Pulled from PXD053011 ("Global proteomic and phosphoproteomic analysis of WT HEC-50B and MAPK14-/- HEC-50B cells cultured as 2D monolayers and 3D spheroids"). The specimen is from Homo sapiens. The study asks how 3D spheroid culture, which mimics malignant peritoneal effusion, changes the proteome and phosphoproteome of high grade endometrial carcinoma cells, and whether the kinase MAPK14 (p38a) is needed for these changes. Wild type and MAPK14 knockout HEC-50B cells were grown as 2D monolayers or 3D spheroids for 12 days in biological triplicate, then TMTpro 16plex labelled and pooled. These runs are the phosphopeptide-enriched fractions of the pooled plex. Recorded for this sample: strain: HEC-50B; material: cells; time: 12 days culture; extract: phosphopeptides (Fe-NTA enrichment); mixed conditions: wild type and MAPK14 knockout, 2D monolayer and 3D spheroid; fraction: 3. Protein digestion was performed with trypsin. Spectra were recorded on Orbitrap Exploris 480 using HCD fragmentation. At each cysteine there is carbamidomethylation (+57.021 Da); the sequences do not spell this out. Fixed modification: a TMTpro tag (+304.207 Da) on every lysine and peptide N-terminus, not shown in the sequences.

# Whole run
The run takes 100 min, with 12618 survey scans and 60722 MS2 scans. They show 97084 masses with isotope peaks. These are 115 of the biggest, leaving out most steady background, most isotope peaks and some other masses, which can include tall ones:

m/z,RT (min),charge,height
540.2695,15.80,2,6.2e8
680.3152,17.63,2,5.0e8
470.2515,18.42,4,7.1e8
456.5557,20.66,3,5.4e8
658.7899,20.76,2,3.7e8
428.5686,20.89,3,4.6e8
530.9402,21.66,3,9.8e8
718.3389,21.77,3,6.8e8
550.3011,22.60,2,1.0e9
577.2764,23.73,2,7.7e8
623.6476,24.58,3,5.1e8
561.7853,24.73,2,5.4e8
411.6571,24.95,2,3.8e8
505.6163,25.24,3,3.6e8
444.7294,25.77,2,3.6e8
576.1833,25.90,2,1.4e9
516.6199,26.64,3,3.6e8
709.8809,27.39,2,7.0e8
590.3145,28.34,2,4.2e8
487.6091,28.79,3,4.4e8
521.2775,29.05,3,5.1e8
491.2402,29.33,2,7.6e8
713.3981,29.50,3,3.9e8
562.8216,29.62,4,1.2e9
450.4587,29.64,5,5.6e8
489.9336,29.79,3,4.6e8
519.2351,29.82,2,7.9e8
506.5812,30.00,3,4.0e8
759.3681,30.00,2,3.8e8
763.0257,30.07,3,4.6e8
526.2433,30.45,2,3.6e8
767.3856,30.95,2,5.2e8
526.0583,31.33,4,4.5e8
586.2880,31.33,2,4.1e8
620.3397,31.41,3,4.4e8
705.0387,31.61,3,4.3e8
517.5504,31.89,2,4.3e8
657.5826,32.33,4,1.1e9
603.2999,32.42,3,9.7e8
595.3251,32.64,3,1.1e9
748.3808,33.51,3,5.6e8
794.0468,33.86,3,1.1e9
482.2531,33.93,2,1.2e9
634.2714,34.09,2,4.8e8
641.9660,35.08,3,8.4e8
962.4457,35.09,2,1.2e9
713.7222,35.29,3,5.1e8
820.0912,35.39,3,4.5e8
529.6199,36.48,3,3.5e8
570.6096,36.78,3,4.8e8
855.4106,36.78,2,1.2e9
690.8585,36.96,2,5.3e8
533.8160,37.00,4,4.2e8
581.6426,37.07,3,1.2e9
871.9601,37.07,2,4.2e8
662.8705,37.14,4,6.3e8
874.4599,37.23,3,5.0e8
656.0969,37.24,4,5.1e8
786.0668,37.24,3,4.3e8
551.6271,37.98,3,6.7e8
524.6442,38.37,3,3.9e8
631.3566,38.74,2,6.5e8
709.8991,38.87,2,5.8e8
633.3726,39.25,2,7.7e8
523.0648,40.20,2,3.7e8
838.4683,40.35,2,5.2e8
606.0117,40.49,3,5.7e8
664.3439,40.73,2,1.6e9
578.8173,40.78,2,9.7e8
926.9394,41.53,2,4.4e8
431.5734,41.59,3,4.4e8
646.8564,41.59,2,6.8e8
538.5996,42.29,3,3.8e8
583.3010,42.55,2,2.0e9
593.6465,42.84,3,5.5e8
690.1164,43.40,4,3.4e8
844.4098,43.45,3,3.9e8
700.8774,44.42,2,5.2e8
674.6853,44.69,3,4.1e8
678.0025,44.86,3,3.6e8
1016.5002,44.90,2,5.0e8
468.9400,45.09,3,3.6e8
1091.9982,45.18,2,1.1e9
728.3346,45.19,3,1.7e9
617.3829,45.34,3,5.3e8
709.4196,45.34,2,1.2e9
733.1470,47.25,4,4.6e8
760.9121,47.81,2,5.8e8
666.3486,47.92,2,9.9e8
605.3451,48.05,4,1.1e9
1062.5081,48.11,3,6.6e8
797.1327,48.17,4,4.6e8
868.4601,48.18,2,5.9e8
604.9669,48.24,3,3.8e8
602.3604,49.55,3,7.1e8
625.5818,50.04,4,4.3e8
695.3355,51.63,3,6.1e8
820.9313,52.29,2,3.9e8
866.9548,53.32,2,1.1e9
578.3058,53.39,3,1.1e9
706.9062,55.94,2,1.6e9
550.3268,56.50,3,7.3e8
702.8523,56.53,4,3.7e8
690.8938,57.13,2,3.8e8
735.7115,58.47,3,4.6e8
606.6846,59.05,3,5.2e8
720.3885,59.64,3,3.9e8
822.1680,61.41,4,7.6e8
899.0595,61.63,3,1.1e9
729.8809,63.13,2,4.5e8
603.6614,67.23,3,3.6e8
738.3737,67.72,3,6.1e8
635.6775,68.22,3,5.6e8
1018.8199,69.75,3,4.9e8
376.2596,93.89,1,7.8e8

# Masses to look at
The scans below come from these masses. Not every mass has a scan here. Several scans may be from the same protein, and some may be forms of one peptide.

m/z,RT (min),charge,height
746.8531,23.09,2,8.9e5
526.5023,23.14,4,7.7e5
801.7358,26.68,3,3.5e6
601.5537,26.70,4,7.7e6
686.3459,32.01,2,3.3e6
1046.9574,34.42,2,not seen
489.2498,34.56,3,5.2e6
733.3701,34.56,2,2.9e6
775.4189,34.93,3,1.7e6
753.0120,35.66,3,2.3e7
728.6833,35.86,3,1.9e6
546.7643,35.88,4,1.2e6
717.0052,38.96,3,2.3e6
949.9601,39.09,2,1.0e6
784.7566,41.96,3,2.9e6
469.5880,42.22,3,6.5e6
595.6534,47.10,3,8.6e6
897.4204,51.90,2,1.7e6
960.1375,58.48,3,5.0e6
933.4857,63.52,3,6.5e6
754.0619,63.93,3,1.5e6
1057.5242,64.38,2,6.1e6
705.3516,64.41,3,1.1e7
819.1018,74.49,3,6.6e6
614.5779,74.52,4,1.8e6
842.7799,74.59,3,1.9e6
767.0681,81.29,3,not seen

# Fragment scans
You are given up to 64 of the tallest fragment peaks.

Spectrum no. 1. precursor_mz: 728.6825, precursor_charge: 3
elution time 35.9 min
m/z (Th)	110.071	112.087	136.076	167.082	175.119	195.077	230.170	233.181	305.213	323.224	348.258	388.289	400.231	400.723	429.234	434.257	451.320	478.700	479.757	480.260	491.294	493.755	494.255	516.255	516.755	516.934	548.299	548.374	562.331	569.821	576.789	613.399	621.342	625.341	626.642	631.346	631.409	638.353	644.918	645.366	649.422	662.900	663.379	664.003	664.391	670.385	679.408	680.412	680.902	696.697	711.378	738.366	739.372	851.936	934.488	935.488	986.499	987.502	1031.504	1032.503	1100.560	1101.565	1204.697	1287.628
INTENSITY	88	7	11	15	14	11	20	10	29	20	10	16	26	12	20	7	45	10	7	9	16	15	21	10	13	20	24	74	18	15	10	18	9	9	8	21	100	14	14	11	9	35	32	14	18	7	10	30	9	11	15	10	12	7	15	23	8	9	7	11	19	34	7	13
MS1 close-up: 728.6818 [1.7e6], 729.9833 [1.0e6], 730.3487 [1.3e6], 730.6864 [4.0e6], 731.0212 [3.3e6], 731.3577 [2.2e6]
Plausible peptides:
- WATHGEPS(ph)PVNSHPQR | 99%
From: Glutamine--fructose-6-phosphate aminotransferase [isomerizing] 1 (GFPT1, Q06210)
Fragment annotation: 110.071 [immonium H] | 112.087 [immonium R-NH3] | 175.119 [y1] | 305.213 [whole tag] | 400.231 [y3] | 400.723 [b4 2+] | 429.234 [b5 2+] | 491.294 [b1] | 493.755 [b6 2+] | 562.331 [b2] | 576.789 [b8-H3PO4 2+] | 645.366 [b3-H2O] | 663.379 [b3] | 738.366 [y6] | 934.488 [y8] | 986.499 [b6] | 987.502 [b6 isotope] | 1100.560 [y10-H3PO4]

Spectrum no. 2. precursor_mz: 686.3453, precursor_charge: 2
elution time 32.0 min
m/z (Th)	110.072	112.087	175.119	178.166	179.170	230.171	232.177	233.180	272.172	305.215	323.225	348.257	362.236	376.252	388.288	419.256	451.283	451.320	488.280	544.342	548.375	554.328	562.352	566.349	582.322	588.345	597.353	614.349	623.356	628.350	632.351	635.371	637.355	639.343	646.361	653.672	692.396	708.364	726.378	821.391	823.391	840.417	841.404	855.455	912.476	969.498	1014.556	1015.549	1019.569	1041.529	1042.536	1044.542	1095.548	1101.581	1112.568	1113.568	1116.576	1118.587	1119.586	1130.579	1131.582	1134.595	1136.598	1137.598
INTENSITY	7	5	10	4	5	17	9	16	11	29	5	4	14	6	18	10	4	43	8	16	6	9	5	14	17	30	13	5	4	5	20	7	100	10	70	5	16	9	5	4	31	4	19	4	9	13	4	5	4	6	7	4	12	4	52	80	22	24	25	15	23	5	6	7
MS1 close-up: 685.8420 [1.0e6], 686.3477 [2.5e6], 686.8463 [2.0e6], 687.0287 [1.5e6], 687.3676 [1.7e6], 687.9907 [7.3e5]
Plausible peptides:
- GGYGS(ph)DK | 99%
From: Scaffold attachment factor B1 (SAFB, Q15424) (or a close relative)
Fragment annotation: 305.215 [whole tag] | 362.236 [b1] | 419.256 [b2] | 451.320 [y1] | 554.328 [a3] | 566.349 [y2] | 582.322 [b3] | 635.371 [y3-H3PO4] | 637.355 [parent-H3PO4 2+] | 639.343 [b4] | 692.396 [y4-H3PO4] | 708.364 [b5-H3PO4] | 823.391 [b6-H3PO4] | 855.455 [y5-H3PO4] | 912.476 [y6-H3PO4]

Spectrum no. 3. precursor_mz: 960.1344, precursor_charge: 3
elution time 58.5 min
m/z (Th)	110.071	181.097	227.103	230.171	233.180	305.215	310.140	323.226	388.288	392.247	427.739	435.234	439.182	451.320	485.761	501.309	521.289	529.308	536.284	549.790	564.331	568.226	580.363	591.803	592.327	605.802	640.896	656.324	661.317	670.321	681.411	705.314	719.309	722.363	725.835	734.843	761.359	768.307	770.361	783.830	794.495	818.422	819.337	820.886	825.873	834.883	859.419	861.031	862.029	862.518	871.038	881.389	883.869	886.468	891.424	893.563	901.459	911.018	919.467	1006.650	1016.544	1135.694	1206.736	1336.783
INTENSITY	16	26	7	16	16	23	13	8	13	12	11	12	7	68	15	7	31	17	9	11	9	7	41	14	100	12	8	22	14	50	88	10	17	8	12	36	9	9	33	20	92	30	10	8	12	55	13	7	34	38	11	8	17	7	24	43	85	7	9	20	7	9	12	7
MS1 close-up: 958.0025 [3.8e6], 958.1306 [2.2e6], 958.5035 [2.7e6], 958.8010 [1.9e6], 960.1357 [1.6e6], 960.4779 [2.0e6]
Plausible peptides:
- SHPLDLGTS(ph)SPNTSQIHWTPYR | 20%
- SHPLDLGTSS(ph)PNTSQIHWTPYR | 20%
- SHPLDLGTSSPNTS(ph)QIHWTPYR | 20%
- SHPLDLGT(ph)SSPNTSQIHWTPYR | 10%
- anything else | 30%
Too few site-determining ions to place the modification firmly.
From: Vinexin (SORBS3, O60504), if the peptide is right
Fragment annotation (top candidate): 110.071 [immonium H] | 305.215 [whole tag] | 392.247 [b1] | 427.739 [b5 2+] | 435.234 [y3] | 501.309 [a2] | 529.308 [b2] | 536.284 [y4] | 722.363 [y5] | 859.419 [y6]

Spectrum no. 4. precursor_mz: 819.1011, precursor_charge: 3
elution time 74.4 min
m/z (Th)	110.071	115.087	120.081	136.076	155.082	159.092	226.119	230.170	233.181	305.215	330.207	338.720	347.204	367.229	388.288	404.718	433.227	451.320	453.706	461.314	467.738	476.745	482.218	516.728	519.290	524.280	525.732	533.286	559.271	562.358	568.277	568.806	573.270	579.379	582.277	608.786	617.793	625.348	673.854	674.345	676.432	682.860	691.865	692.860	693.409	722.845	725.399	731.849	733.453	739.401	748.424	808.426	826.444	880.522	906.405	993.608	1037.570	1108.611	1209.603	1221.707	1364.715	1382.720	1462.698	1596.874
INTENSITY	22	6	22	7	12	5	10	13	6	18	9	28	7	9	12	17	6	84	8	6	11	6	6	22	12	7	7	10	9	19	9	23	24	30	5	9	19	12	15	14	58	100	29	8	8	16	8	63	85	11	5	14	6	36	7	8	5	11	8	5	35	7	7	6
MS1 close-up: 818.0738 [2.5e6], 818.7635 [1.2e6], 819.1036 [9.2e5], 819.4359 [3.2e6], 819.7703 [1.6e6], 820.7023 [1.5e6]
Plausible peptides:
- RYS(ph)DGSIALDIFGPQK | 99%
From: Tyrosine-protein phosphatase non-receptor type 13 (PTPN13, Q12923)
Fragment annotation: 120.081 [immonium F] | 136.076 [immonium Y] | 155.082 [internal-GP] | 226.119 [internal-PQ] | 305.215 [whole tag] | 330.207 [y3-NH3 2+] | 338.720 [y3 2+] | 347.204 [b3-H3PO4 2+] | 367.229 [y4 2+] | 404.718 [b4-H3PO4 2+] | 433.227 [b5-H3PO4 2+] | 451.320 [y1] | 453.706 [b4 2+] | 461.314 [b1] | 476.745 [b6-H3PO4 2+] | 482.218 [b5 2+] | 516.728 [b6-H2O 2+] | 525.732 [b6 2+] | 533.286 [b7-H3PO4 2+] | 562.358 [y2-NH3] | 568.806 [b8-H3PO4 2+] | 573.270 [b7-H2O 2+] | 579.379 [y2] | 582.277 [b7 2+] | 608.786 [b8-H2O 2+] | 617.793 [b8 2+] | 625.348 [b9-H3PO4 2+] | 676.432 [y3] | 682.860 [b10-H3PO4 2+] | 722.845 [b10-H2O 2+] | 731.849 [b10 2+] | 733.453 [y4] | 739.401 [b11-H3PO4 2+] | 808.426 [b4-H3PO4] | 880.522 [y5] | 906.405 [b4] | 993.608 [y6] | 1221.707 [y8] | 1364.715 [b10-H3PO4] | 1462.698 [b10]

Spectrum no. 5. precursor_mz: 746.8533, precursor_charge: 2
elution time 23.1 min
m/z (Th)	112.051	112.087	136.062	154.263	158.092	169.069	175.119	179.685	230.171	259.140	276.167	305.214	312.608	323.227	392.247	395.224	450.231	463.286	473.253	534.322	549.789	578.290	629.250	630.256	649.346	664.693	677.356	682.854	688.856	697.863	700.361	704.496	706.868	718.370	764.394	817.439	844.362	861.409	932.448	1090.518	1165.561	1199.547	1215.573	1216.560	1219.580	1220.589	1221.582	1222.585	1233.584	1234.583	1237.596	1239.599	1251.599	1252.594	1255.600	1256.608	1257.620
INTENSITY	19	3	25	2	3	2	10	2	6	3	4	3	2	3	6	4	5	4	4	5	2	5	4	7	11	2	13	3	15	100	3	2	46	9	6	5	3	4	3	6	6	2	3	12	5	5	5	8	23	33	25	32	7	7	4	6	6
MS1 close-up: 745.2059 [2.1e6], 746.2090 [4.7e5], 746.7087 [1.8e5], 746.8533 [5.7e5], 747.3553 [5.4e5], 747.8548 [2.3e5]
Plausible peptides:
- SAADS(ph)VQSSTR | 99%
From: Protein FAM83G (FAM83G, A6ND36)
Fragment annotation: 112.087 [immonium R-NH3] | 158.092 [y1-NH3] | 175.119 [y1] | 259.140 [y2-NH3] | 276.167 [y2] | 305.214 [whole tag] | 392.247 [b1] | 450.231 [y4] | 463.286 [b2] | 534.322 [b3] | 578.290 [y5] | 649.346 [b4] | 677.356 [y6] | 697.863 [parent-H3PO4 2+] | 718.370 [b5-H3PO4] | 817.439 [b6-H3PO4] | 844.362 [y7] | 861.409 [y8-H3PO4] | 932.448 [y9-H3PO4]

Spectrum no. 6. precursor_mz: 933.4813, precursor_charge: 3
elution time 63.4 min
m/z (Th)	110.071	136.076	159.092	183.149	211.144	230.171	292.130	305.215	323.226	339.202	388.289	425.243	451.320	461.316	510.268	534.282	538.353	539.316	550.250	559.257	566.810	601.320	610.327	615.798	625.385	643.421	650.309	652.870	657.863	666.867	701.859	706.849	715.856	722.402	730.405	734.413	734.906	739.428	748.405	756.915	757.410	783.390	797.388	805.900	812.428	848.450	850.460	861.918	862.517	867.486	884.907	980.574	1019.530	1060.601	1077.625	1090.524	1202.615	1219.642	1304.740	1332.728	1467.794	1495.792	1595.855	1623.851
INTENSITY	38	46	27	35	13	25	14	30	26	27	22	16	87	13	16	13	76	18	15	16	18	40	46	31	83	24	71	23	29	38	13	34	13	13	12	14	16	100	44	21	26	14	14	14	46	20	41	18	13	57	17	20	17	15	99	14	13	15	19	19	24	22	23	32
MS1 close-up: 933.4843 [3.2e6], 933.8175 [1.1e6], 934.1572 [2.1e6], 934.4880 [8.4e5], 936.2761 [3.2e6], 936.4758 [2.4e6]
Plausible peptides:
- RLSCS(ph)ELSLYQPLQNSSK | 55%
- RLS(ph)CSELSLYQPLQNSSK | 35%
Too few site-determining ions to place the modification firmly.
From: Tyrosine-protein phosphatase non-receptor type 13 (PTPN13, Q12923)
Fragment annotation (top candidate): 136.076 [immonium Y] | 183.149 [internal-PL-CO] | 211.144 [internal-PL] | 292.130 [internal-YQ] | 305.215 [whole tag] | 339.202 [internal-QPL] | 425.243 [y5-H2O 2+] | 451.320 [y1] | 461.316 [b1] | 510.268 [b6-H3PO4 2+] | 538.353 [y2] | 539.316 [y7 2+] | 550.250 [b6-H2O 2+] | 559.257 [b6 2+] | 566.810 [b7-H3PO4 2+] | 610.327 [b8-H3PO4 2+] | 615.798 [b7 2+] | 625.385 [y3] | 643.421 [b3-H2O] | 650.309 [b8-H2O 2+] | 666.867 [b9-H3PO4 2+] | 706.849 [b9-H2O 2+] | 715.856 [b9 2+] | 722.402 [y4-NH3] | 739.428 [y4] | 748.405 [b10-H3PO4 2+] | 797.388 [b10 2+] | 812.428 [b11-H3PO4 2+] | 850.460 [y5-NH3] | 867.486 [y5] | 980.574 [y6] | 1019.530 [b6-H3PO4] | 1060.601 [y7-NH3] | 1077.625 [y7] | 1219.642 [b8-H3PO4] | 1332.728 [b9-H3PO4] | 1495.792 [b10-H3PO4] | 1623.851 [b11-H3PO4]

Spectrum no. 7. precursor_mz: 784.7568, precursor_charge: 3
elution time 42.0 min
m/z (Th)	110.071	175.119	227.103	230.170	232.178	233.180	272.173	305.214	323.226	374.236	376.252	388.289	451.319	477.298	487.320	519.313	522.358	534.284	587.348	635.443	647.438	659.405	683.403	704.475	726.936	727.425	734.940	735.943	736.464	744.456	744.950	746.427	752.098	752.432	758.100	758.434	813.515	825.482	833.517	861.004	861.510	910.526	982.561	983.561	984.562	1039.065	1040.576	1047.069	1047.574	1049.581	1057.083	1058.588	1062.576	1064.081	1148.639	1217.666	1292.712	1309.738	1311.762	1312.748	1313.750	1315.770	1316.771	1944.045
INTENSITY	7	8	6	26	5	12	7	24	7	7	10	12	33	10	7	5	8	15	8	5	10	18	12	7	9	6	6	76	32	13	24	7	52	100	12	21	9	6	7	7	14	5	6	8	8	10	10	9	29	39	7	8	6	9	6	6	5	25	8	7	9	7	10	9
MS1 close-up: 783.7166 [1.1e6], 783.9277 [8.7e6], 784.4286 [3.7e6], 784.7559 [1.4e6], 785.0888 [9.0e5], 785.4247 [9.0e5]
Plausible peptides:
- NDKAS(ph)WEEKPR | 90%
From: Tyrosine-protein phosphatase non-receptor type 13 (PTPN13, Q12923)
Fragment annotation: 175.119 [y1] | 272.173 [y2] | 305.214 [whole tag] | 519.313 [b4 2+] | 534.284 [b2] | 704.475 [y3] | 752.098 [parent-H3PO4 3+] | 752.432 [parent-H3PO4 3+ isotope] | 833.517 [y4] | 861.004 [y9-H3PO4 2+] | 861.510 [y9-H3PO4 2+ isotope] | 1148.639 [y6] | 1217.666 [y7-H3PO4]

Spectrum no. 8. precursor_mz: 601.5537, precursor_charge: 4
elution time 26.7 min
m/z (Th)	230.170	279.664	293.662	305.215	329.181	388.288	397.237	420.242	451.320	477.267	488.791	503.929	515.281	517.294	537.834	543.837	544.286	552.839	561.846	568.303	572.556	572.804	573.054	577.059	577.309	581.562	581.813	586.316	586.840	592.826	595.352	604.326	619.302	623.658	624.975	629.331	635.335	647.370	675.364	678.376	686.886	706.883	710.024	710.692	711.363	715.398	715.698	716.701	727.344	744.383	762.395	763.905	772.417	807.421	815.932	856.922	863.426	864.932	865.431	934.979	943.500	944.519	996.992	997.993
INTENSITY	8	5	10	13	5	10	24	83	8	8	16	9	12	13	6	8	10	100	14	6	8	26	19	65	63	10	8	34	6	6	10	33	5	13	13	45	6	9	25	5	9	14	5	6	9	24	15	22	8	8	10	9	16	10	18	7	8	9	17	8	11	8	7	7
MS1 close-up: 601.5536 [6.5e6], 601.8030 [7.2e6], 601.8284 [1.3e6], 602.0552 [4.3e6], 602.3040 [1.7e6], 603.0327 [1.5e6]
Plausible peptides:
- DPSASNGGGS(ph)PARREEK | 99%
From: Vinexin (SORBS3, O60504)
Fragment annotation: 305.215 [whole tag] | 397.237 [y7 3+] | 420.242 [b1] | 451.320 [y1] | 517.294 [b2] | 577.059 [parent-H3PO4 4+] | 577.309 [parent-H3PO4 4+ isotope] | 586.316 [b3-H2O] | 586.840 [y7-NH3 2+] | 595.352 [y7 2+] | 604.326 [b3] | 647.370 [a4] | 675.364 [b4] | 686.886 [y10-H3PO4 2+] | 715.398 [y11-H3PO4 2+] | 744.383 [b5-H2O] | 762.395 [b5] | 772.417 [y12-H3PO4 2+] | 815.932 [y13-H3PO4 2+] | 863.426 [b15-H3PO4 2+] | 943.500 [y16-H3PO4 2+]

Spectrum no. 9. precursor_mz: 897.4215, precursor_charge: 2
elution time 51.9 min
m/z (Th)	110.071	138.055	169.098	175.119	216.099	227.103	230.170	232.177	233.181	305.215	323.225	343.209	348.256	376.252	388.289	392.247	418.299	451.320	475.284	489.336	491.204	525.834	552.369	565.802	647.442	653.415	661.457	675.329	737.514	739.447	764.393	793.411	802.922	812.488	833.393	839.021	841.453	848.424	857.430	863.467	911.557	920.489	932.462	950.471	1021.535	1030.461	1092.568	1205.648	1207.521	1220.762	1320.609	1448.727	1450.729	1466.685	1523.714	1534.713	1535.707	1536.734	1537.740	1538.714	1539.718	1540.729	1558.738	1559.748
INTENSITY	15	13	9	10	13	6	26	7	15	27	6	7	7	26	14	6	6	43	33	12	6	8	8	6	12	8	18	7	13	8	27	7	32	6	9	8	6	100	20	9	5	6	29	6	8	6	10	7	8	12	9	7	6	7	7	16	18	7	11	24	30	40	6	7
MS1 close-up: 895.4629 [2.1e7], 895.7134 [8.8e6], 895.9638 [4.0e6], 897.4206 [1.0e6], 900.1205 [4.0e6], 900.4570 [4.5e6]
Plausible peptides:
- ALCDVGTAISCS(ph)R | 60%
- ALCDVGTAIS(ph)CSR | 30%
Too few site-determining ions to place the modification firmly.
From: Vitamin K epoxide reductase complex subunit 1 (VKORC1, Q9BQB6)
Fragment annotation (top candidate): 175.119 [y1] | 305.215 [whole tag] | 348.256 [a1] | 376.252 [b1] | 489.336 [b2] | 491.204 [y4-H3PO4] | 675.329 [y6-H3PO4] | 764.393 [b4] | 833.393 [y8-H3PO4] | 848.424 [parent-H3PO4 2+] | 863.467 [b5] | 920.489 [b6] | 932.462 [y9-H3PO4] | 1021.535 [b7] | 1092.568 [b8] | 1205.648 [b9] | 1207.521 [y11-H3PO4] | 1320.609 [y12-H3PO4]

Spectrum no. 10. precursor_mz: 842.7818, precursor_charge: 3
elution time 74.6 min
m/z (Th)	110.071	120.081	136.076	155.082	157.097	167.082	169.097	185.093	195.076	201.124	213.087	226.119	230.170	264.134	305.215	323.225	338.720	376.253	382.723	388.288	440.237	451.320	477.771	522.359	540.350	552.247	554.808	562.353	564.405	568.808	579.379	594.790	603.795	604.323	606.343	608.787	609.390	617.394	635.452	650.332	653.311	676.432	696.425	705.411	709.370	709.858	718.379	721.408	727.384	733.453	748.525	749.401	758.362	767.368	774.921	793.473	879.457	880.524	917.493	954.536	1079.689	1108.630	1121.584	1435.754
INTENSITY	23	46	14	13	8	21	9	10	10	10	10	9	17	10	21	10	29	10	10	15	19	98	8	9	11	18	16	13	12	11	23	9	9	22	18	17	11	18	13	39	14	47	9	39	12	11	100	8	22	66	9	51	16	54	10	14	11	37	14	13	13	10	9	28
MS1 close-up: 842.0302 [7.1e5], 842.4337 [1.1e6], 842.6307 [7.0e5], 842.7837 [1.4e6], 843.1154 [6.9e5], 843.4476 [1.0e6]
Relative to scan 4, the neutral mass is about 71.04 Da heavier. Recurring here: that scan's y1, y2, y3, y3 2+, y4 and y5. Moved by the same mass, divided by the ion's charge: scan 4's b8 2+ to 653.311 (b9 2+ here), b10 2+ to 767.368 (b11 2+ here).
Plausible peptides:
- ARYS(ph)DGSIALDIFGPQK | 98%
From: Tyrosine-protein phosphatase non-receptor type 13 (PTPN13, Q12923)
Fragment annotation: 120.081 [immonium F] | 136.076 [immonium Y] | 155.082 [internal-GP] | 201.124 [internal-SI] | 226.119 [internal-PQ] | 305.215 [whole tag] | 338.720 [y3 2+] | 376.253 [b1] | 382.723 [b4-H3PO4 2+] | 440.237 [b5-H3PO4 2+] | 451.320 [y1] | 552.247 [b7-H2O 2+] | 562.353 [y2-NH3] | 568.808 [b8-H3PO4 2+] | 579.379 [y2] | 604.323 [b9-H3PO4 2+] | 608.787 [b8-H2O 2+] | 653.311 [b9 2+] | 676.432 [y3] | 709.858 [b10 2+] | 718.379 [b11-H3PO4 2+] | 733.453 [y4] | 758.362 [b11-H2O 2+] | 767.368 [b11 2+] | 774.921 [b12-H3PO4 2+] | 879.457 [b5-H3PO4] | 880.524 [y5] | 1108.630 [y7] | 1435.754 [b11-H3PO4]

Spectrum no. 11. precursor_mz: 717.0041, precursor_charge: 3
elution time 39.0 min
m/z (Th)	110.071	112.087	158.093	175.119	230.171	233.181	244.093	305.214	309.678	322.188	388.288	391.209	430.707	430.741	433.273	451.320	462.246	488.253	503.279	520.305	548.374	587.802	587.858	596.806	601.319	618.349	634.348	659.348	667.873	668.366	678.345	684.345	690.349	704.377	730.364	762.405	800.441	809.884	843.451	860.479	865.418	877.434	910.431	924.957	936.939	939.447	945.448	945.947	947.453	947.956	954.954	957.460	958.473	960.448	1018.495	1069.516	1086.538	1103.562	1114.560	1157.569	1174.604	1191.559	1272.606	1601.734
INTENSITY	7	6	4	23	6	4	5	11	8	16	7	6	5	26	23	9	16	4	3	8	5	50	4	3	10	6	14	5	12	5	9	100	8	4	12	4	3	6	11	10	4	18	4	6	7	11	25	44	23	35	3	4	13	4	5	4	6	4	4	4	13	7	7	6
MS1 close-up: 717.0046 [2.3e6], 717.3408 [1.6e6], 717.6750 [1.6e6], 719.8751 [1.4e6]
Plausible peptides:
- QSNQDAQDIERAS(ph)FR | 99%
From: Tyrosine-protein phosphatase non-receptor type 13 (PTPN13, Q12923)
Fragment annotation: 112.087 [immonium R-NH3] | 158.093 [y1-NH3] | 175.119 [y1] | 244.093 [internal-QD] | 305.214 [whole tag] | 309.678 [y5-H3PO4 2+] | 322.188 [y2] | 391.209 [y3-H3PO4] | 430.741 [y7-H3PO4 2+] | 433.273 [b1] | 462.246 [y4-H3PO4] | 488.253 [y8-H3PO4 2+] | 503.279 [b2-NH3] | 520.305 [b2] | 587.802 [y10-H3PO4 2+] | 618.349 [y5-H3PO4] | 634.348 [b3] | 684.345 [parent-H3PO4 3+] | 762.405 [b4] | 809.884 [y14-H3PO4 2+] | 860.479 [y7-H3PO4] | 865.418 [b13-H3PO4 2+] | 877.434 [b5] | 1103.562 [y9-H3PO4] | 1174.604 [y10-H3PO4] | 1191.559 [b8]

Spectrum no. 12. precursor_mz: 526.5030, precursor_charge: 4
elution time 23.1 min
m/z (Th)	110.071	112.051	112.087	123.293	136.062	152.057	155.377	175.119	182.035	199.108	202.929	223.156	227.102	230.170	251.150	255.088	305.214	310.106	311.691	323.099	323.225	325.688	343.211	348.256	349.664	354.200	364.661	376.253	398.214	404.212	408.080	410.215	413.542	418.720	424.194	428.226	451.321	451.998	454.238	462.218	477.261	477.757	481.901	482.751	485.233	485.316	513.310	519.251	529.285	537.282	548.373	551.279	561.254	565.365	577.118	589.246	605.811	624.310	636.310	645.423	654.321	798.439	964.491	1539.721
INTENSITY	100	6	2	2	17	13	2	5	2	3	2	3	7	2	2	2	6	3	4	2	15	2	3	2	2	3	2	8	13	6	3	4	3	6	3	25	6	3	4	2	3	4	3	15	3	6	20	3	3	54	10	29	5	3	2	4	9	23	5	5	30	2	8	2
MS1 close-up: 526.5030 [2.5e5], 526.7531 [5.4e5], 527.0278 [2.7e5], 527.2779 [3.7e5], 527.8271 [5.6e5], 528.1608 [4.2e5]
Plausible peptides:
- AHHGEAGHHLPEPS(ph)SR | 55%
- AHHGEAGHHLPEPSS(ph)R | 45%
Too few site-determining ions to place the modification firmly.
From: Stanniocalcin-2 (STC2, O76061)
Fragment annotation (top candidate): 110.071 [immonium H] | 112.087 [immonium R-NH3] | 175.119 [y1] | 199.108 [internal-PE-CO] | 223.156 [internal-HL-CO] | 227.102 [internal-PE] | 251.150 [internal-HL] | 255.088 [y4-NH3 2+] | 305.214 [whole tag] | 325.688 [b3 2+] | 348.256 [a1] | 354.200 [b4 2+] | 376.253 [b1] | 413.542 [b9 3+] | 418.720 [b5 2+] | 424.194 [y7-H2O 2+] | 428.226 [y4-H3PO4] | 454.238 [b6 2+] | 482.751 [b7 2+] | 485.316 [a2] | 513.310 [b2] | 551.279 [b8 2+] | 654.321 [y6-H3PO4] | 964.491 [b7]

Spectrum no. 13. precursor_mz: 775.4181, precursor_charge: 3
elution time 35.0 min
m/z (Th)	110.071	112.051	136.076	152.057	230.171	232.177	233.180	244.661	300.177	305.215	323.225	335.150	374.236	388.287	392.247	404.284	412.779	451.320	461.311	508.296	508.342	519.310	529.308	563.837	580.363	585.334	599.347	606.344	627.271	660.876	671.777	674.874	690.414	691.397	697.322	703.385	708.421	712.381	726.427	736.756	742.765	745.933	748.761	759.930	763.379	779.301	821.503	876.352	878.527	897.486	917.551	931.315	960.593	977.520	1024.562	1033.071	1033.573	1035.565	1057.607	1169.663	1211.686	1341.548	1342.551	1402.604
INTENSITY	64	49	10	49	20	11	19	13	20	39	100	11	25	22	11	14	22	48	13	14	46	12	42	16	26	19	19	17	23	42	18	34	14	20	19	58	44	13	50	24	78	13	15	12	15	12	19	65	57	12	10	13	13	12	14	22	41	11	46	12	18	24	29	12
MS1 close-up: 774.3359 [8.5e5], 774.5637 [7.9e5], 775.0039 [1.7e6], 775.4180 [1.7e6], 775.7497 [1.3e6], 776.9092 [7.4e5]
Plausible peptides:
- RVTQGAAS(ph)PGHGIQEK | 98%
From: Sp110 nuclear body protein (SP110, Q9HB58)
Fragment annotation: 110.071 [immonium H] | 305.215 [whole tag] | 451.320 [y1] | 461.311 [b1] | 508.296 [y6 2+] | 529.308 [b8-H3PO4 2+] | 580.363 [y2] | 585.334 [y8 2+] | 606.344 [b10-H3PO4 2+] | 674.874 [b11-H3PO4 2+] | 690.414 [y3-H2O] | 691.397 [y3-NH3] | 703.385 [b12-H3PO4 2+] | 708.421 [y3] | 742.765 [parent-H3PO4 3+] | 759.930 [b13-H3PO4 2+] | 821.503 [y4] | 878.527 [y5] | 917.551 [b6] | 1057.607 [b8-H3PO4] | 1169.663 [y8] | 1211.686 [b10-H3PO4]

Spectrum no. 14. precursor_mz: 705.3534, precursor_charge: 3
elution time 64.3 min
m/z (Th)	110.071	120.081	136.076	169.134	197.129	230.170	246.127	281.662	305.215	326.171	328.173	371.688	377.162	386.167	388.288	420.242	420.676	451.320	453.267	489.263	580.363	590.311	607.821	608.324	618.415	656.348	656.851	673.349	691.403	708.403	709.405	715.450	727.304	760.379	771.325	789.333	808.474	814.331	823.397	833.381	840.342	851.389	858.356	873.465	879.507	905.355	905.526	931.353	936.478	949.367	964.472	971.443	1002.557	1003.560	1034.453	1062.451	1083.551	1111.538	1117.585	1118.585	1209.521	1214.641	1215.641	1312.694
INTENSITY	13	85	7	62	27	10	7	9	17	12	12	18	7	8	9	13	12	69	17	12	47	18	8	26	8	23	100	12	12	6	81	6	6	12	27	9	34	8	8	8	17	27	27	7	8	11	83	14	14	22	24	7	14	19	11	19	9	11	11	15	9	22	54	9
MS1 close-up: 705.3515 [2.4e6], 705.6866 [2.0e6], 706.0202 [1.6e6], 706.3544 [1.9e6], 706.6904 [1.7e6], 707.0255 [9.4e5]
Plausible peptides:
- DS(ph)TTCLFPVEEK | 85%
- DST(ph)TCLFPVEEK | 10%
- DSTT(ph)CLFPVEEK | 5%
Too few site-determining ions to place the modification firmly.
From: Glutamine--fructose-6-phosphate aminotransferase [isomerizing] 1 (GFPT1, Q06210)
Fragment annotation (top candidate): 120.081 [immonium F] | 169.134 [internal-PV-CO] | 197.129 [internal-PV] | 305.215 [whole tag] | 326.171 [internal-PVE] | 420.242 [b1] | 451.320 [y1] | 453.267 [y5 2+] | 489.263 [b2-H3PO4] | 580.363 [y2] | 590.311 [b3-H3PO4] | 709.405 [y3] | 771.325 [b4-H2O] | 789.333 [b4] | 808.474 [y4] | 851.389 [b5-H3PO4] | 905.526 [y5] | 931.353 [b5-H2O] | 949.367 [b5] | 964.472 [b6-H3PO4] | 1034.453 [a6] | 1062.451 [b6] | 1111.538 [b7-H3PO4] | 1209.521 [b7]

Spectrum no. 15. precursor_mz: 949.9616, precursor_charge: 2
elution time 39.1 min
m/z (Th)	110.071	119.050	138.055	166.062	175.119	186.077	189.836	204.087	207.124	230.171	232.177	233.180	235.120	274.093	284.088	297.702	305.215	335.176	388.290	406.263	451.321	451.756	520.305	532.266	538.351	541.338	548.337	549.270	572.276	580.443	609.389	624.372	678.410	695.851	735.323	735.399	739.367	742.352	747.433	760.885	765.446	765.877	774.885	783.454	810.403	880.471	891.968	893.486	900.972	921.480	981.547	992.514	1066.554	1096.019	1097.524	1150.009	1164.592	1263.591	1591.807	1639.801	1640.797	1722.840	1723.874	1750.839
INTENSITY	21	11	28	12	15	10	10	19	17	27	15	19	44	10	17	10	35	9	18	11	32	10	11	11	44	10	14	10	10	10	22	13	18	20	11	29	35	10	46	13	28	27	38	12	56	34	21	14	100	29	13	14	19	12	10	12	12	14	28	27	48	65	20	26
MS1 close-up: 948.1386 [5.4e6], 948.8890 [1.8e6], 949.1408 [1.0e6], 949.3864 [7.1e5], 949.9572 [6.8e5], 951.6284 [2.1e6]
Plausible peptides:
- TGGSQWASS(ph)DSK | 60%
- TGGSQWAS(ph)SDSK | 40%
Too few site-determining ions to place the modification firmly.
From: Protein FAM83G (FAM83G, A6ND36)
Fragment annotation (top candidate): 305.215 [whole tag] | 406.263 [b1] | 451.321 [y1] | 520.305 [b3] | 538.351 [y2] | 735.399 [b5] | 880.471 [y6-H3PO4] | 893.486 [a6] | 900.972 [parent-H3PO4 2+] | 921.480 [b6] | 992.514 [b7] | 1066.554 [y7-H3PO4] | 1263.591 [b10-H3PO4]

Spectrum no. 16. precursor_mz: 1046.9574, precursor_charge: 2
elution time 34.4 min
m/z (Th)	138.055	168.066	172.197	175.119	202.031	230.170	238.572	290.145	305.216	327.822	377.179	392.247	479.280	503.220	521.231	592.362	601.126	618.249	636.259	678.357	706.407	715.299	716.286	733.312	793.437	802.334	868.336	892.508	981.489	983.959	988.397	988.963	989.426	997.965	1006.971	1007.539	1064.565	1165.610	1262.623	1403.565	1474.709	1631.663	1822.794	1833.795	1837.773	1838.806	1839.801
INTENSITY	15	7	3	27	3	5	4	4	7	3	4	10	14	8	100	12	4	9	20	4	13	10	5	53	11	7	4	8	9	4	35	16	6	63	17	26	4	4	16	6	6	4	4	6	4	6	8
Plausible peptides:
- SSINSVDGES(ph)PN(deam)GSSDR | 90%
From: TBC1 domain family member 23 (TBC1D23, Q9NUY8)
Fragment annotation: 175.119 [y1] | 290.145 [y2] | 305.216 [whole tag] | 377.179 [y3] | 392.247 [b1] | 479.280 [b2] | 503.220 [y5-H2O] | 521.231 [y5] | 592.362 [b3] | 618.249 [y6-H2O] | 636.259 [y6] | 706.407 [b4] | 715.299 [y7-H2O] | 716.286 [y7-NH3] | 733.312 [y7] | 793.437 [b5] | 802.334 [y8-H3PO4] | 892.508 [b6] | 988.397 [y10-H3PO4] | 997.965 [parent-H3PO4 2+] | 1007.539 [b7] | 1064.565 [b8] | 1262.623 [b10-H3PO4] | 1403.565 [y14-H3PO4] | 1474.709 [b12-H3PO4]

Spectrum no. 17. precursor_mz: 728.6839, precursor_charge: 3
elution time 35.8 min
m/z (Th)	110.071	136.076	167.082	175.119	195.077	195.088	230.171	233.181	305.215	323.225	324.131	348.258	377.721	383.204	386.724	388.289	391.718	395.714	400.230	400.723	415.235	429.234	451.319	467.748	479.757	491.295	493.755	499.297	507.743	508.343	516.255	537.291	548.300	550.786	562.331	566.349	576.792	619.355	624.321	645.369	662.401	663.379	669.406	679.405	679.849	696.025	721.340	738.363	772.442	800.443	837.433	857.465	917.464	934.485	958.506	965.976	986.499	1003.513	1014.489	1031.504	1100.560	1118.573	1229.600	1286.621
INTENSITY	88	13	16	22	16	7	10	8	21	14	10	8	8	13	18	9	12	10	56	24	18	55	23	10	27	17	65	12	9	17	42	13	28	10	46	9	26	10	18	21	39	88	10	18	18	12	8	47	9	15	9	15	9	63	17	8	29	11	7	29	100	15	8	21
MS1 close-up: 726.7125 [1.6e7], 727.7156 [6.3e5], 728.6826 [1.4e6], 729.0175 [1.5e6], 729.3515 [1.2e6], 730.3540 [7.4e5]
The same precursor as scan 1 and at about the same time. Shared peaks include that scan's b4 2+, b5 2+, b6, b6 2+, y1, y3, y6 and y8.
Plausible peptides:
- WATHGEPS(ph)PVNSHPQR | 99%
From: Glutamine--fructose-6-phosphate aminotransferase [isomerizing] 1 (GFPT1, Q06210)
Fragment annotation: 110.071 [immonium H] | 175.119 [y1] | 195.088 [internal-HG] | 305.215 [whole tag] | 324.131 [internal-HGE] | 383.204 [y3-NH3] | 391.718 [b4-H2O 2+] | 400.230 [y3] | 400.723 [b4 2+] | 429.234 [b5 2+] | 467.748 [y8 2+] | 491.295 [b1] | 493.755 [b6 2+] | 537.291 [y4] | 550.786 [y10-H3PO4 2+] | 562.331 [b2] | 576.792 [b8-H3PO4 2+] | 624.321 [y5] | 645.369 [b3-H2O] | 663.379 [b3] | 696.025 [parent-H3PO4 3+] | 721.340 [y6-NH3] | 738.363 [y6] | 772.442 [a4] | 800.443 [b4] | 837.433 [y7] | 857.465 [b5] | 917.464 [y8-NH3] | 934.485 [y8] | 958.506 [a6] | 986.499 [b6] | 1003.513 [y9-H3PO4] | 1100.560 [y10-H3PO4] | 1229.600 [y11-H3PO4] | 1286.621 [y12-H3PO4]

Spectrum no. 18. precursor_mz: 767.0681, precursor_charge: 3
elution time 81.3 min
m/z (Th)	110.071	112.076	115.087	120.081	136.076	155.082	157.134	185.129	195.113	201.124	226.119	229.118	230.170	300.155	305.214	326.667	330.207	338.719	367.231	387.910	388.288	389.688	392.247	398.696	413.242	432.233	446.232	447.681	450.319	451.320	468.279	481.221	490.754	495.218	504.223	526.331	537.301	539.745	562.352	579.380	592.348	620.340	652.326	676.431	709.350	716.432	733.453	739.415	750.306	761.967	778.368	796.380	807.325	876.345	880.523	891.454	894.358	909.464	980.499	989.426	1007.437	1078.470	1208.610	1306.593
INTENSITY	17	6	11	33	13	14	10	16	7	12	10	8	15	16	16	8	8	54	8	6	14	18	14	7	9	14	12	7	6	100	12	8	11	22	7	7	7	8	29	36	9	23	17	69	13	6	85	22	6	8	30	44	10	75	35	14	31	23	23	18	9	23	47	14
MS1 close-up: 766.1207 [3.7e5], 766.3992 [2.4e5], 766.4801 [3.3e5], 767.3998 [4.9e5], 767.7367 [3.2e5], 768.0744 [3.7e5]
Relative to scan 4, the neutral mass is about 156.10 Da lighter. Shared peaks include that scan's y1, y2, y3, y3 2+, y4, y4 2+ and y5. Moved by the same mass: scan 4's b4 to 750.306 (b3 here), b10 to 1306.593 (b9 here).
Plausible peptides:
- YS(ph)DGSIALDIFGPQK | 99%
From: Tyrosine-protein phosphatase non-receptor type 13 (PTPN13, Q12923)
Fragment annotation: 120.081 [immonium F] | 136.076 [immonium Y] | 155.082 [internal-GP] | 157.134 [internal-IA-CO] | 185.129 [internal-IA] | 201.124 [internal-SI] | 226.119 [internal-PQ] | 229.118 [internal-LD] | 300.155 [internal-ALD] | 305.214 [whole tag] | 330.207 [y3-NH3 2+] | 338.719 [y3 2+] | 367.231 [y4 2+] | 413.242 [internal-IALD] | 451.320 [y1] | 468.279 [b1] | 537.301 [b2-H3PO4] | 562.352 [y2-NH3] | 579.380 [y2] | 652.326 [b3-H3PO4] | 676.431 [y3] | 709.350 [b4-H3PO4] | 716.432 [y4-NH3] | 733.453 [y4] | 750.306 [b3] | 796.380 [b5-H3PO4] | 807.325 [b4] | 876.345 [b5-H2O] | 880.523 [y5] | 894.358 [b5] | 909.464 [b6-H3PO4] | 980.499 [b7-H3PO4] | 989.426 [b6-H2O] | 1007.437 [b6] | 1078.470 [b7] | 1208.610 [b9-H3PO4] | 1306.593 [b9]

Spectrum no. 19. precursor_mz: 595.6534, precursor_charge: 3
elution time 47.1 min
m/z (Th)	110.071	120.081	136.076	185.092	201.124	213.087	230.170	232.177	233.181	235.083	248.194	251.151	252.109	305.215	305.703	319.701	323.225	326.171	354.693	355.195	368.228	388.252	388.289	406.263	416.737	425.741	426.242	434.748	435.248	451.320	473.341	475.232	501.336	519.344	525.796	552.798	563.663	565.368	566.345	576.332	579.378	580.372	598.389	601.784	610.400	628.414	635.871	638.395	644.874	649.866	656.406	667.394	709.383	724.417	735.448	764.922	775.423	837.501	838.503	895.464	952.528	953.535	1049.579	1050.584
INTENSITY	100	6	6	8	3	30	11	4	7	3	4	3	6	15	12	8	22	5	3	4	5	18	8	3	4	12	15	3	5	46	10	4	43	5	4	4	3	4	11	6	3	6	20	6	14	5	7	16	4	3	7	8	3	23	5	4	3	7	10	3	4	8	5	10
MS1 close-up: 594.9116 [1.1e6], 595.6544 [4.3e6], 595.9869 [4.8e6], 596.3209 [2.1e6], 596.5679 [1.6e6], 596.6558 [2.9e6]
Plausible peptides:
- T(ph)LHPDLGTDK | 99%
From: L-lactate dehydrogenase A chain (LDHA, P00338)
Fragment annotation: 110.071 [immonium H] | 185.092 [internal-PD-CO] | 213.087 [internal-PD] | 251.151 [internal-LH] | 305.215 [whole tag] | 319.701 [b3-H3PO4 2+] | 326.171 [internal-PDL] | 368.228 [b4-H3PO4 2+] | 425.741 [b5-H3PO4 2+] | 451.320 [y1] | 501.336 [b2-H3PO4] | 566.345 [y2] | 638.395 [b3-H3PO4] | 667.394 [y3] | 724.417 [y4] | 735.448 [b4-H3PO4] | 837.501 [y5] | 952.528 [y6] | 1049.579 [y7]

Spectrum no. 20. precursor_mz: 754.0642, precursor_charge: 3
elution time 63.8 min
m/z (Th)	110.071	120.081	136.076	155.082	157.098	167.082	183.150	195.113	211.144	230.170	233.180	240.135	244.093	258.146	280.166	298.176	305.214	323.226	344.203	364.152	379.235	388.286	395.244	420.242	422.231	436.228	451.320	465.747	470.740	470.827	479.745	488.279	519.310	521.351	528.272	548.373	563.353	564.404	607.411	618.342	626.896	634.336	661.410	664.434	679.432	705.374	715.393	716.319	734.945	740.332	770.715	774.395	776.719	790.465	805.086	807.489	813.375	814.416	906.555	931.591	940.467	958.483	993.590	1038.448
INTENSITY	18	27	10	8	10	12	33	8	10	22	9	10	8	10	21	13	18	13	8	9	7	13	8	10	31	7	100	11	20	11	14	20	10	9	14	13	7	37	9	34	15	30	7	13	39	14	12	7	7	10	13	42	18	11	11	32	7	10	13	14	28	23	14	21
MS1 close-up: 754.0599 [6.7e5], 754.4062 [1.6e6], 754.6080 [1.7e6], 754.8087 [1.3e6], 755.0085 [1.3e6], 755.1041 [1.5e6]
Plausible peptides:
- DVDAS(ph)PSPLSVQDLK selected as M+1 | 98%
From: SURP and G-patch domain-containing protein 1 (SUGP1, Q8IWZ8)
Fragment annotation: 280.166 [internal-SPL-H2O] | 298.176 [internal-SPL] | 305.214 [whole tag] | 395.244 [y4-H2O 2+] | 420.242 [b1] | 451.320 [y1] | 519.310 [b2] | 564.404 [y2] | 634.336 [b3] | 679.432 [y3] | 705.374 [b4] | 774.395 [b5-H3PO4] | 790.465 [y4-NH3] | 807.489 [y4] | 906.555 [y5] | 958.483 [b7-H3PO4] | 993.590 [y6] | 1038.448 [b7-H2O]

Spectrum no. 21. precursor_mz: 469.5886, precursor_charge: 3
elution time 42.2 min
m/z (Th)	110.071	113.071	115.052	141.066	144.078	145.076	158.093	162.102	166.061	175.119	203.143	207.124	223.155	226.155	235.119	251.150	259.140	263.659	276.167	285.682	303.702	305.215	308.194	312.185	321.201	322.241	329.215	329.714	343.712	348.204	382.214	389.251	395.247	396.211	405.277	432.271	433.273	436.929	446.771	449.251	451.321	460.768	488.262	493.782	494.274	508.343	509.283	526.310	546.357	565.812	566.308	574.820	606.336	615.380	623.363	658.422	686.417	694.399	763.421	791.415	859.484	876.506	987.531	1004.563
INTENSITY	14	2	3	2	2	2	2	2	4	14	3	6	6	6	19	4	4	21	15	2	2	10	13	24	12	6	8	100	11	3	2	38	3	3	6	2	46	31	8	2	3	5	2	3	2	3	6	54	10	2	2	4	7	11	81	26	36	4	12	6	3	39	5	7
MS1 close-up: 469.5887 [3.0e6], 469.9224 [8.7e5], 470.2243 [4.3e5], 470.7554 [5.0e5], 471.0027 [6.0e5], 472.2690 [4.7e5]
Plausible peptides:
- QLS(ph)APHITR | 99%
From: Protein FAM83G (FAM83G, A6ND36)
Fragment annotation: 110.071 [immonium H] | 158.093 [y1-NH3] | 175.119 [y1] | 207.124 [internal-PH-CO] | 223.155 [internal-HI-CO] | 235.119 [internal-PH] | 251.150 [internal-HI] | 259.140 [y2-NH3] | 263.659 [y4 2+] | 276.167 [y2] | 305.215 [whole tag] | 312.185 [y5 2+] | 348.204 [internal-PHI] | 382.214 [y7-H3PO4 2+] | 389.251 [y3] | 405.277 [a1] | 433.273 [b1] | 436.929 [parent-H3PO4 3+] | 449.251 [internal-PHIT] | 460.768 [b6-H3PO4 2+] | 509.283 [y4-NH3] | 526.310 [y4] | 546.357 [b2] | 606.336 [y5-NH3] | 615.380 [b3-H3PO4] | 623.363 [y5] | 686.417 [b4-H3PO4] | 694.399 [y6] | 763.421 [y7-H3PO4] | 876.506 [y8-H3PO4]

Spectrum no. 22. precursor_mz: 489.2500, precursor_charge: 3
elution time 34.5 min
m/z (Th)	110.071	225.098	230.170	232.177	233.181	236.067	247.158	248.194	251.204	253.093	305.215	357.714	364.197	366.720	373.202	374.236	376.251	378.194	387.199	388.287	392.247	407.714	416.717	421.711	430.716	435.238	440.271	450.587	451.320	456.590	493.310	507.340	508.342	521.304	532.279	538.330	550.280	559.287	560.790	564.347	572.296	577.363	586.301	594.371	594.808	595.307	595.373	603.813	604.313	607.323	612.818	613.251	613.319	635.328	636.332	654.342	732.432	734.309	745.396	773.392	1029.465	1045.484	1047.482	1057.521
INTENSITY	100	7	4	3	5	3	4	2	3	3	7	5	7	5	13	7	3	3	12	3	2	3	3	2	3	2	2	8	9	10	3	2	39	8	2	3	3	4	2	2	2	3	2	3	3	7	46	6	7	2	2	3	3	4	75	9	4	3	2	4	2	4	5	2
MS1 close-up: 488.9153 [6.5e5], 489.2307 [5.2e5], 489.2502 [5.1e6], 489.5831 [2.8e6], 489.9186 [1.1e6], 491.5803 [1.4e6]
Plausible peptides:
- S(ph)FDHSGK | 99%
From: Platelet-activating factor acetylhydrolase IB subunit beta (PAFAH1B1, P43034) (or a close relative)
Fragment annotation: 110.071 [immonium H] | 225.098 [internal-HS] | 253.093 [internal-DH] | 305.215 [whole tag] | 357.714 [y4-H2O 2+] | 366.720 [y4 2+] | 387.199 [b4-H3PO4 2+] | 430.716 [b5-H3PO4 2+] | 451.320 [y1] | 456.590 [parent-H3PO4 3+] | 508.342 [y2] | 521.304 [b2-H3PO4] | 577.363 [y3-H2O] | 595.373 [y3] | 636.332 [b3-H3PO4] | 732.432 [y4] | 734.309 [b3] | 773.392 [b4-H3PO4]

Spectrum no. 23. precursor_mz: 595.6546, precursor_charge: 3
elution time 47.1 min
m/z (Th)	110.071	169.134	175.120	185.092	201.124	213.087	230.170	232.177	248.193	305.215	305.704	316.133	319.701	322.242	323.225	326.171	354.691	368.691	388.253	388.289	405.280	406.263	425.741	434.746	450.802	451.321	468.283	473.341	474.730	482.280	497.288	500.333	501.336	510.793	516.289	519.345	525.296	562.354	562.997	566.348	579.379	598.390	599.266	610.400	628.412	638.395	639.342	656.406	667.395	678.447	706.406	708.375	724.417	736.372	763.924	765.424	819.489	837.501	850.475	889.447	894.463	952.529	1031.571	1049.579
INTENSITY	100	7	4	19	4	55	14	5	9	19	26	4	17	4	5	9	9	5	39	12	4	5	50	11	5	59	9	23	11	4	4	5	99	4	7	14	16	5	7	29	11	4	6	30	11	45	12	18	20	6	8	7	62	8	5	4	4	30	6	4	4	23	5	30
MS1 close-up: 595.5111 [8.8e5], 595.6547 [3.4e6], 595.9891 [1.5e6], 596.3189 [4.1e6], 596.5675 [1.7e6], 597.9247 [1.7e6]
The same precursor as scan 19 and at about the same time. Recurring here: scan 19's y1, y2, y3, y4, y5, y6 and y7.
Plausible peptides:
- T(ph)LHPDLGTDK | 99%
From: L-lactate dehydrogenase A chain (LDHA, P00338)
Fragment annotation: 110.071 [immonium H] | 185.092 [internal-PD-CO] | 213.087 [internal-PD] | 305.215 [whole tag] | 319.701 [b3-H3PO4 2+] | 326.171 [internal-PDL] | 368.691 [b3 2+] | 425.741 [b5-H3PO4 2+] | 451.321 [y1] | 474.730 [b5 2+] | 482.280 [b6-H3PO4 2+] | 501.336 [b2-H3PO4] | 510.793 [b7-H3PO4 2+] | 516.289 [y7-H2O 2+] | 525.296 [y7 2+] | 562.997 [parent-H3PO4 3+] | 566.348 [y2] | 599.266 [internal-PDLGTD] | 638.395 [b3-H3PO4] | 667.395 [y3] | 706.406 [y4-H2O] | 708.375 [a3] | 724.417 [y4] | 736.372 [b3] | 819.489 [y5-H2O] | 837.501 [y5] | 850.475 [b5-H3PO4] | 952.529 [y6] | 1031.571 [y7-H2O] | 1049.579 [y7]

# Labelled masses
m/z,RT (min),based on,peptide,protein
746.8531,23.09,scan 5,SAADS(ph)VQSSTR,FAM83G
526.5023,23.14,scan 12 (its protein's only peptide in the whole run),AHHGEAGHHLPEPS(ph)SR (site uncertain),STC2 (rests on one peptide)
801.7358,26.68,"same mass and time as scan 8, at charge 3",DPSASNGGGS(ph)PARREEK,SORBS3
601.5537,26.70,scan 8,DPSASNGGGS(ph)PARREEK,SORBS3
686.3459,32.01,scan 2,GGYGS(ph)DK,SAFB (or a close relative)
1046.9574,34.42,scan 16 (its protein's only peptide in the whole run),SSINSVDGES(ph)PN(deam)GSSDR,TBC1D23 (rests on one peptide)
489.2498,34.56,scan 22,S(ph)FDHSGK,PAFAH1B1 (or a close relative)
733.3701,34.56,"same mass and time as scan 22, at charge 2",S(ph)FDHSGK,PAFAH1B1 (or a close relative)
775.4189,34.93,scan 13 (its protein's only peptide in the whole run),RVTQGAAS(ph)PGHGIQEK,SP110 (rests on one peptide)
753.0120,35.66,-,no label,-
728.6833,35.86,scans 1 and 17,WATHGEPS(ph)PVNSHPQR,GFPT1
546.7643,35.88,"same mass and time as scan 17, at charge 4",WATHGEPS(ph)PVNSHPQR,GFPT1
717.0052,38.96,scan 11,QSNQDAQDIERAS(ph)FR,PTPN13
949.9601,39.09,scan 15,TGGSQWASS(ph)DSK (site uncertain),FAM83G
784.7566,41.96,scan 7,NDKAS(ph)WEEKPR,PTPN13
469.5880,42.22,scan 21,QLS(ph)APHITR,FAM83G
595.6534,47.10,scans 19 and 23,T(ph)LHPDLGTDK,LDHA
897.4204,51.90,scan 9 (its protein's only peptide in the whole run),ALCDVGTAISCS(ph)R (site uncertain),VKORC1 (rests on one peptide)
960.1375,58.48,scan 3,SHPLDLGTS(ph)SPNTSQIHWTPYR (only a guess),"SORBS3, if the peptide is right"
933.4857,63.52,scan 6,RLSCS(ph)ELSLYQPLQNSSK (site uncertain),PTPN13
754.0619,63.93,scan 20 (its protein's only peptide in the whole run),DVDAS(ph)PSPLSVQDLK selected as M+1,SUGP1 (rests on one peptide)
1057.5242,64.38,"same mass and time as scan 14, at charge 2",DS(ph)TTCLFPVEEK (site uncertain),GFPT1
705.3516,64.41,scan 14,DS(ph)TTCLFPVEEK (site uncertain),GFPT1
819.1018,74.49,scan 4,RYS(ph)DGSIALDIFGPQK,PTPN13
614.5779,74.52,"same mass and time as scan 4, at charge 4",RYS(ph)DGSIALDIFGPQK,PTPN13
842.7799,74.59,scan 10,ARYS(ph)DGSIALDIFGPQK,PTPN13
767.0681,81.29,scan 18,YS(ph)DGSIALDIFGPQK,PTPN13

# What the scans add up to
- Scans 1, 14 and 17: 2 peptides of Glutamine--fructose-6-phosphate aminotransferase [isomerizing] 1 (GFPT1, Q06210). These scans cover residues 96-111 and 260-271 of its 699 residues.
- Scans 4, 6, 7, 10, 11 and 18: 6 peptides of Tyrosine-protein phosphatase non-receptor type 13 (PTPN13, Q12923). These scans cover residues 342-358, 875-889, 934-951 and 954-964 of its 2485 residues.
- Scans 5, 15 and 21: 3 peptides of Protein FAM83G (FAM83G, A6ND36). These scans cover residues 648-656, 722-732 and 800-811 of its 823 residues.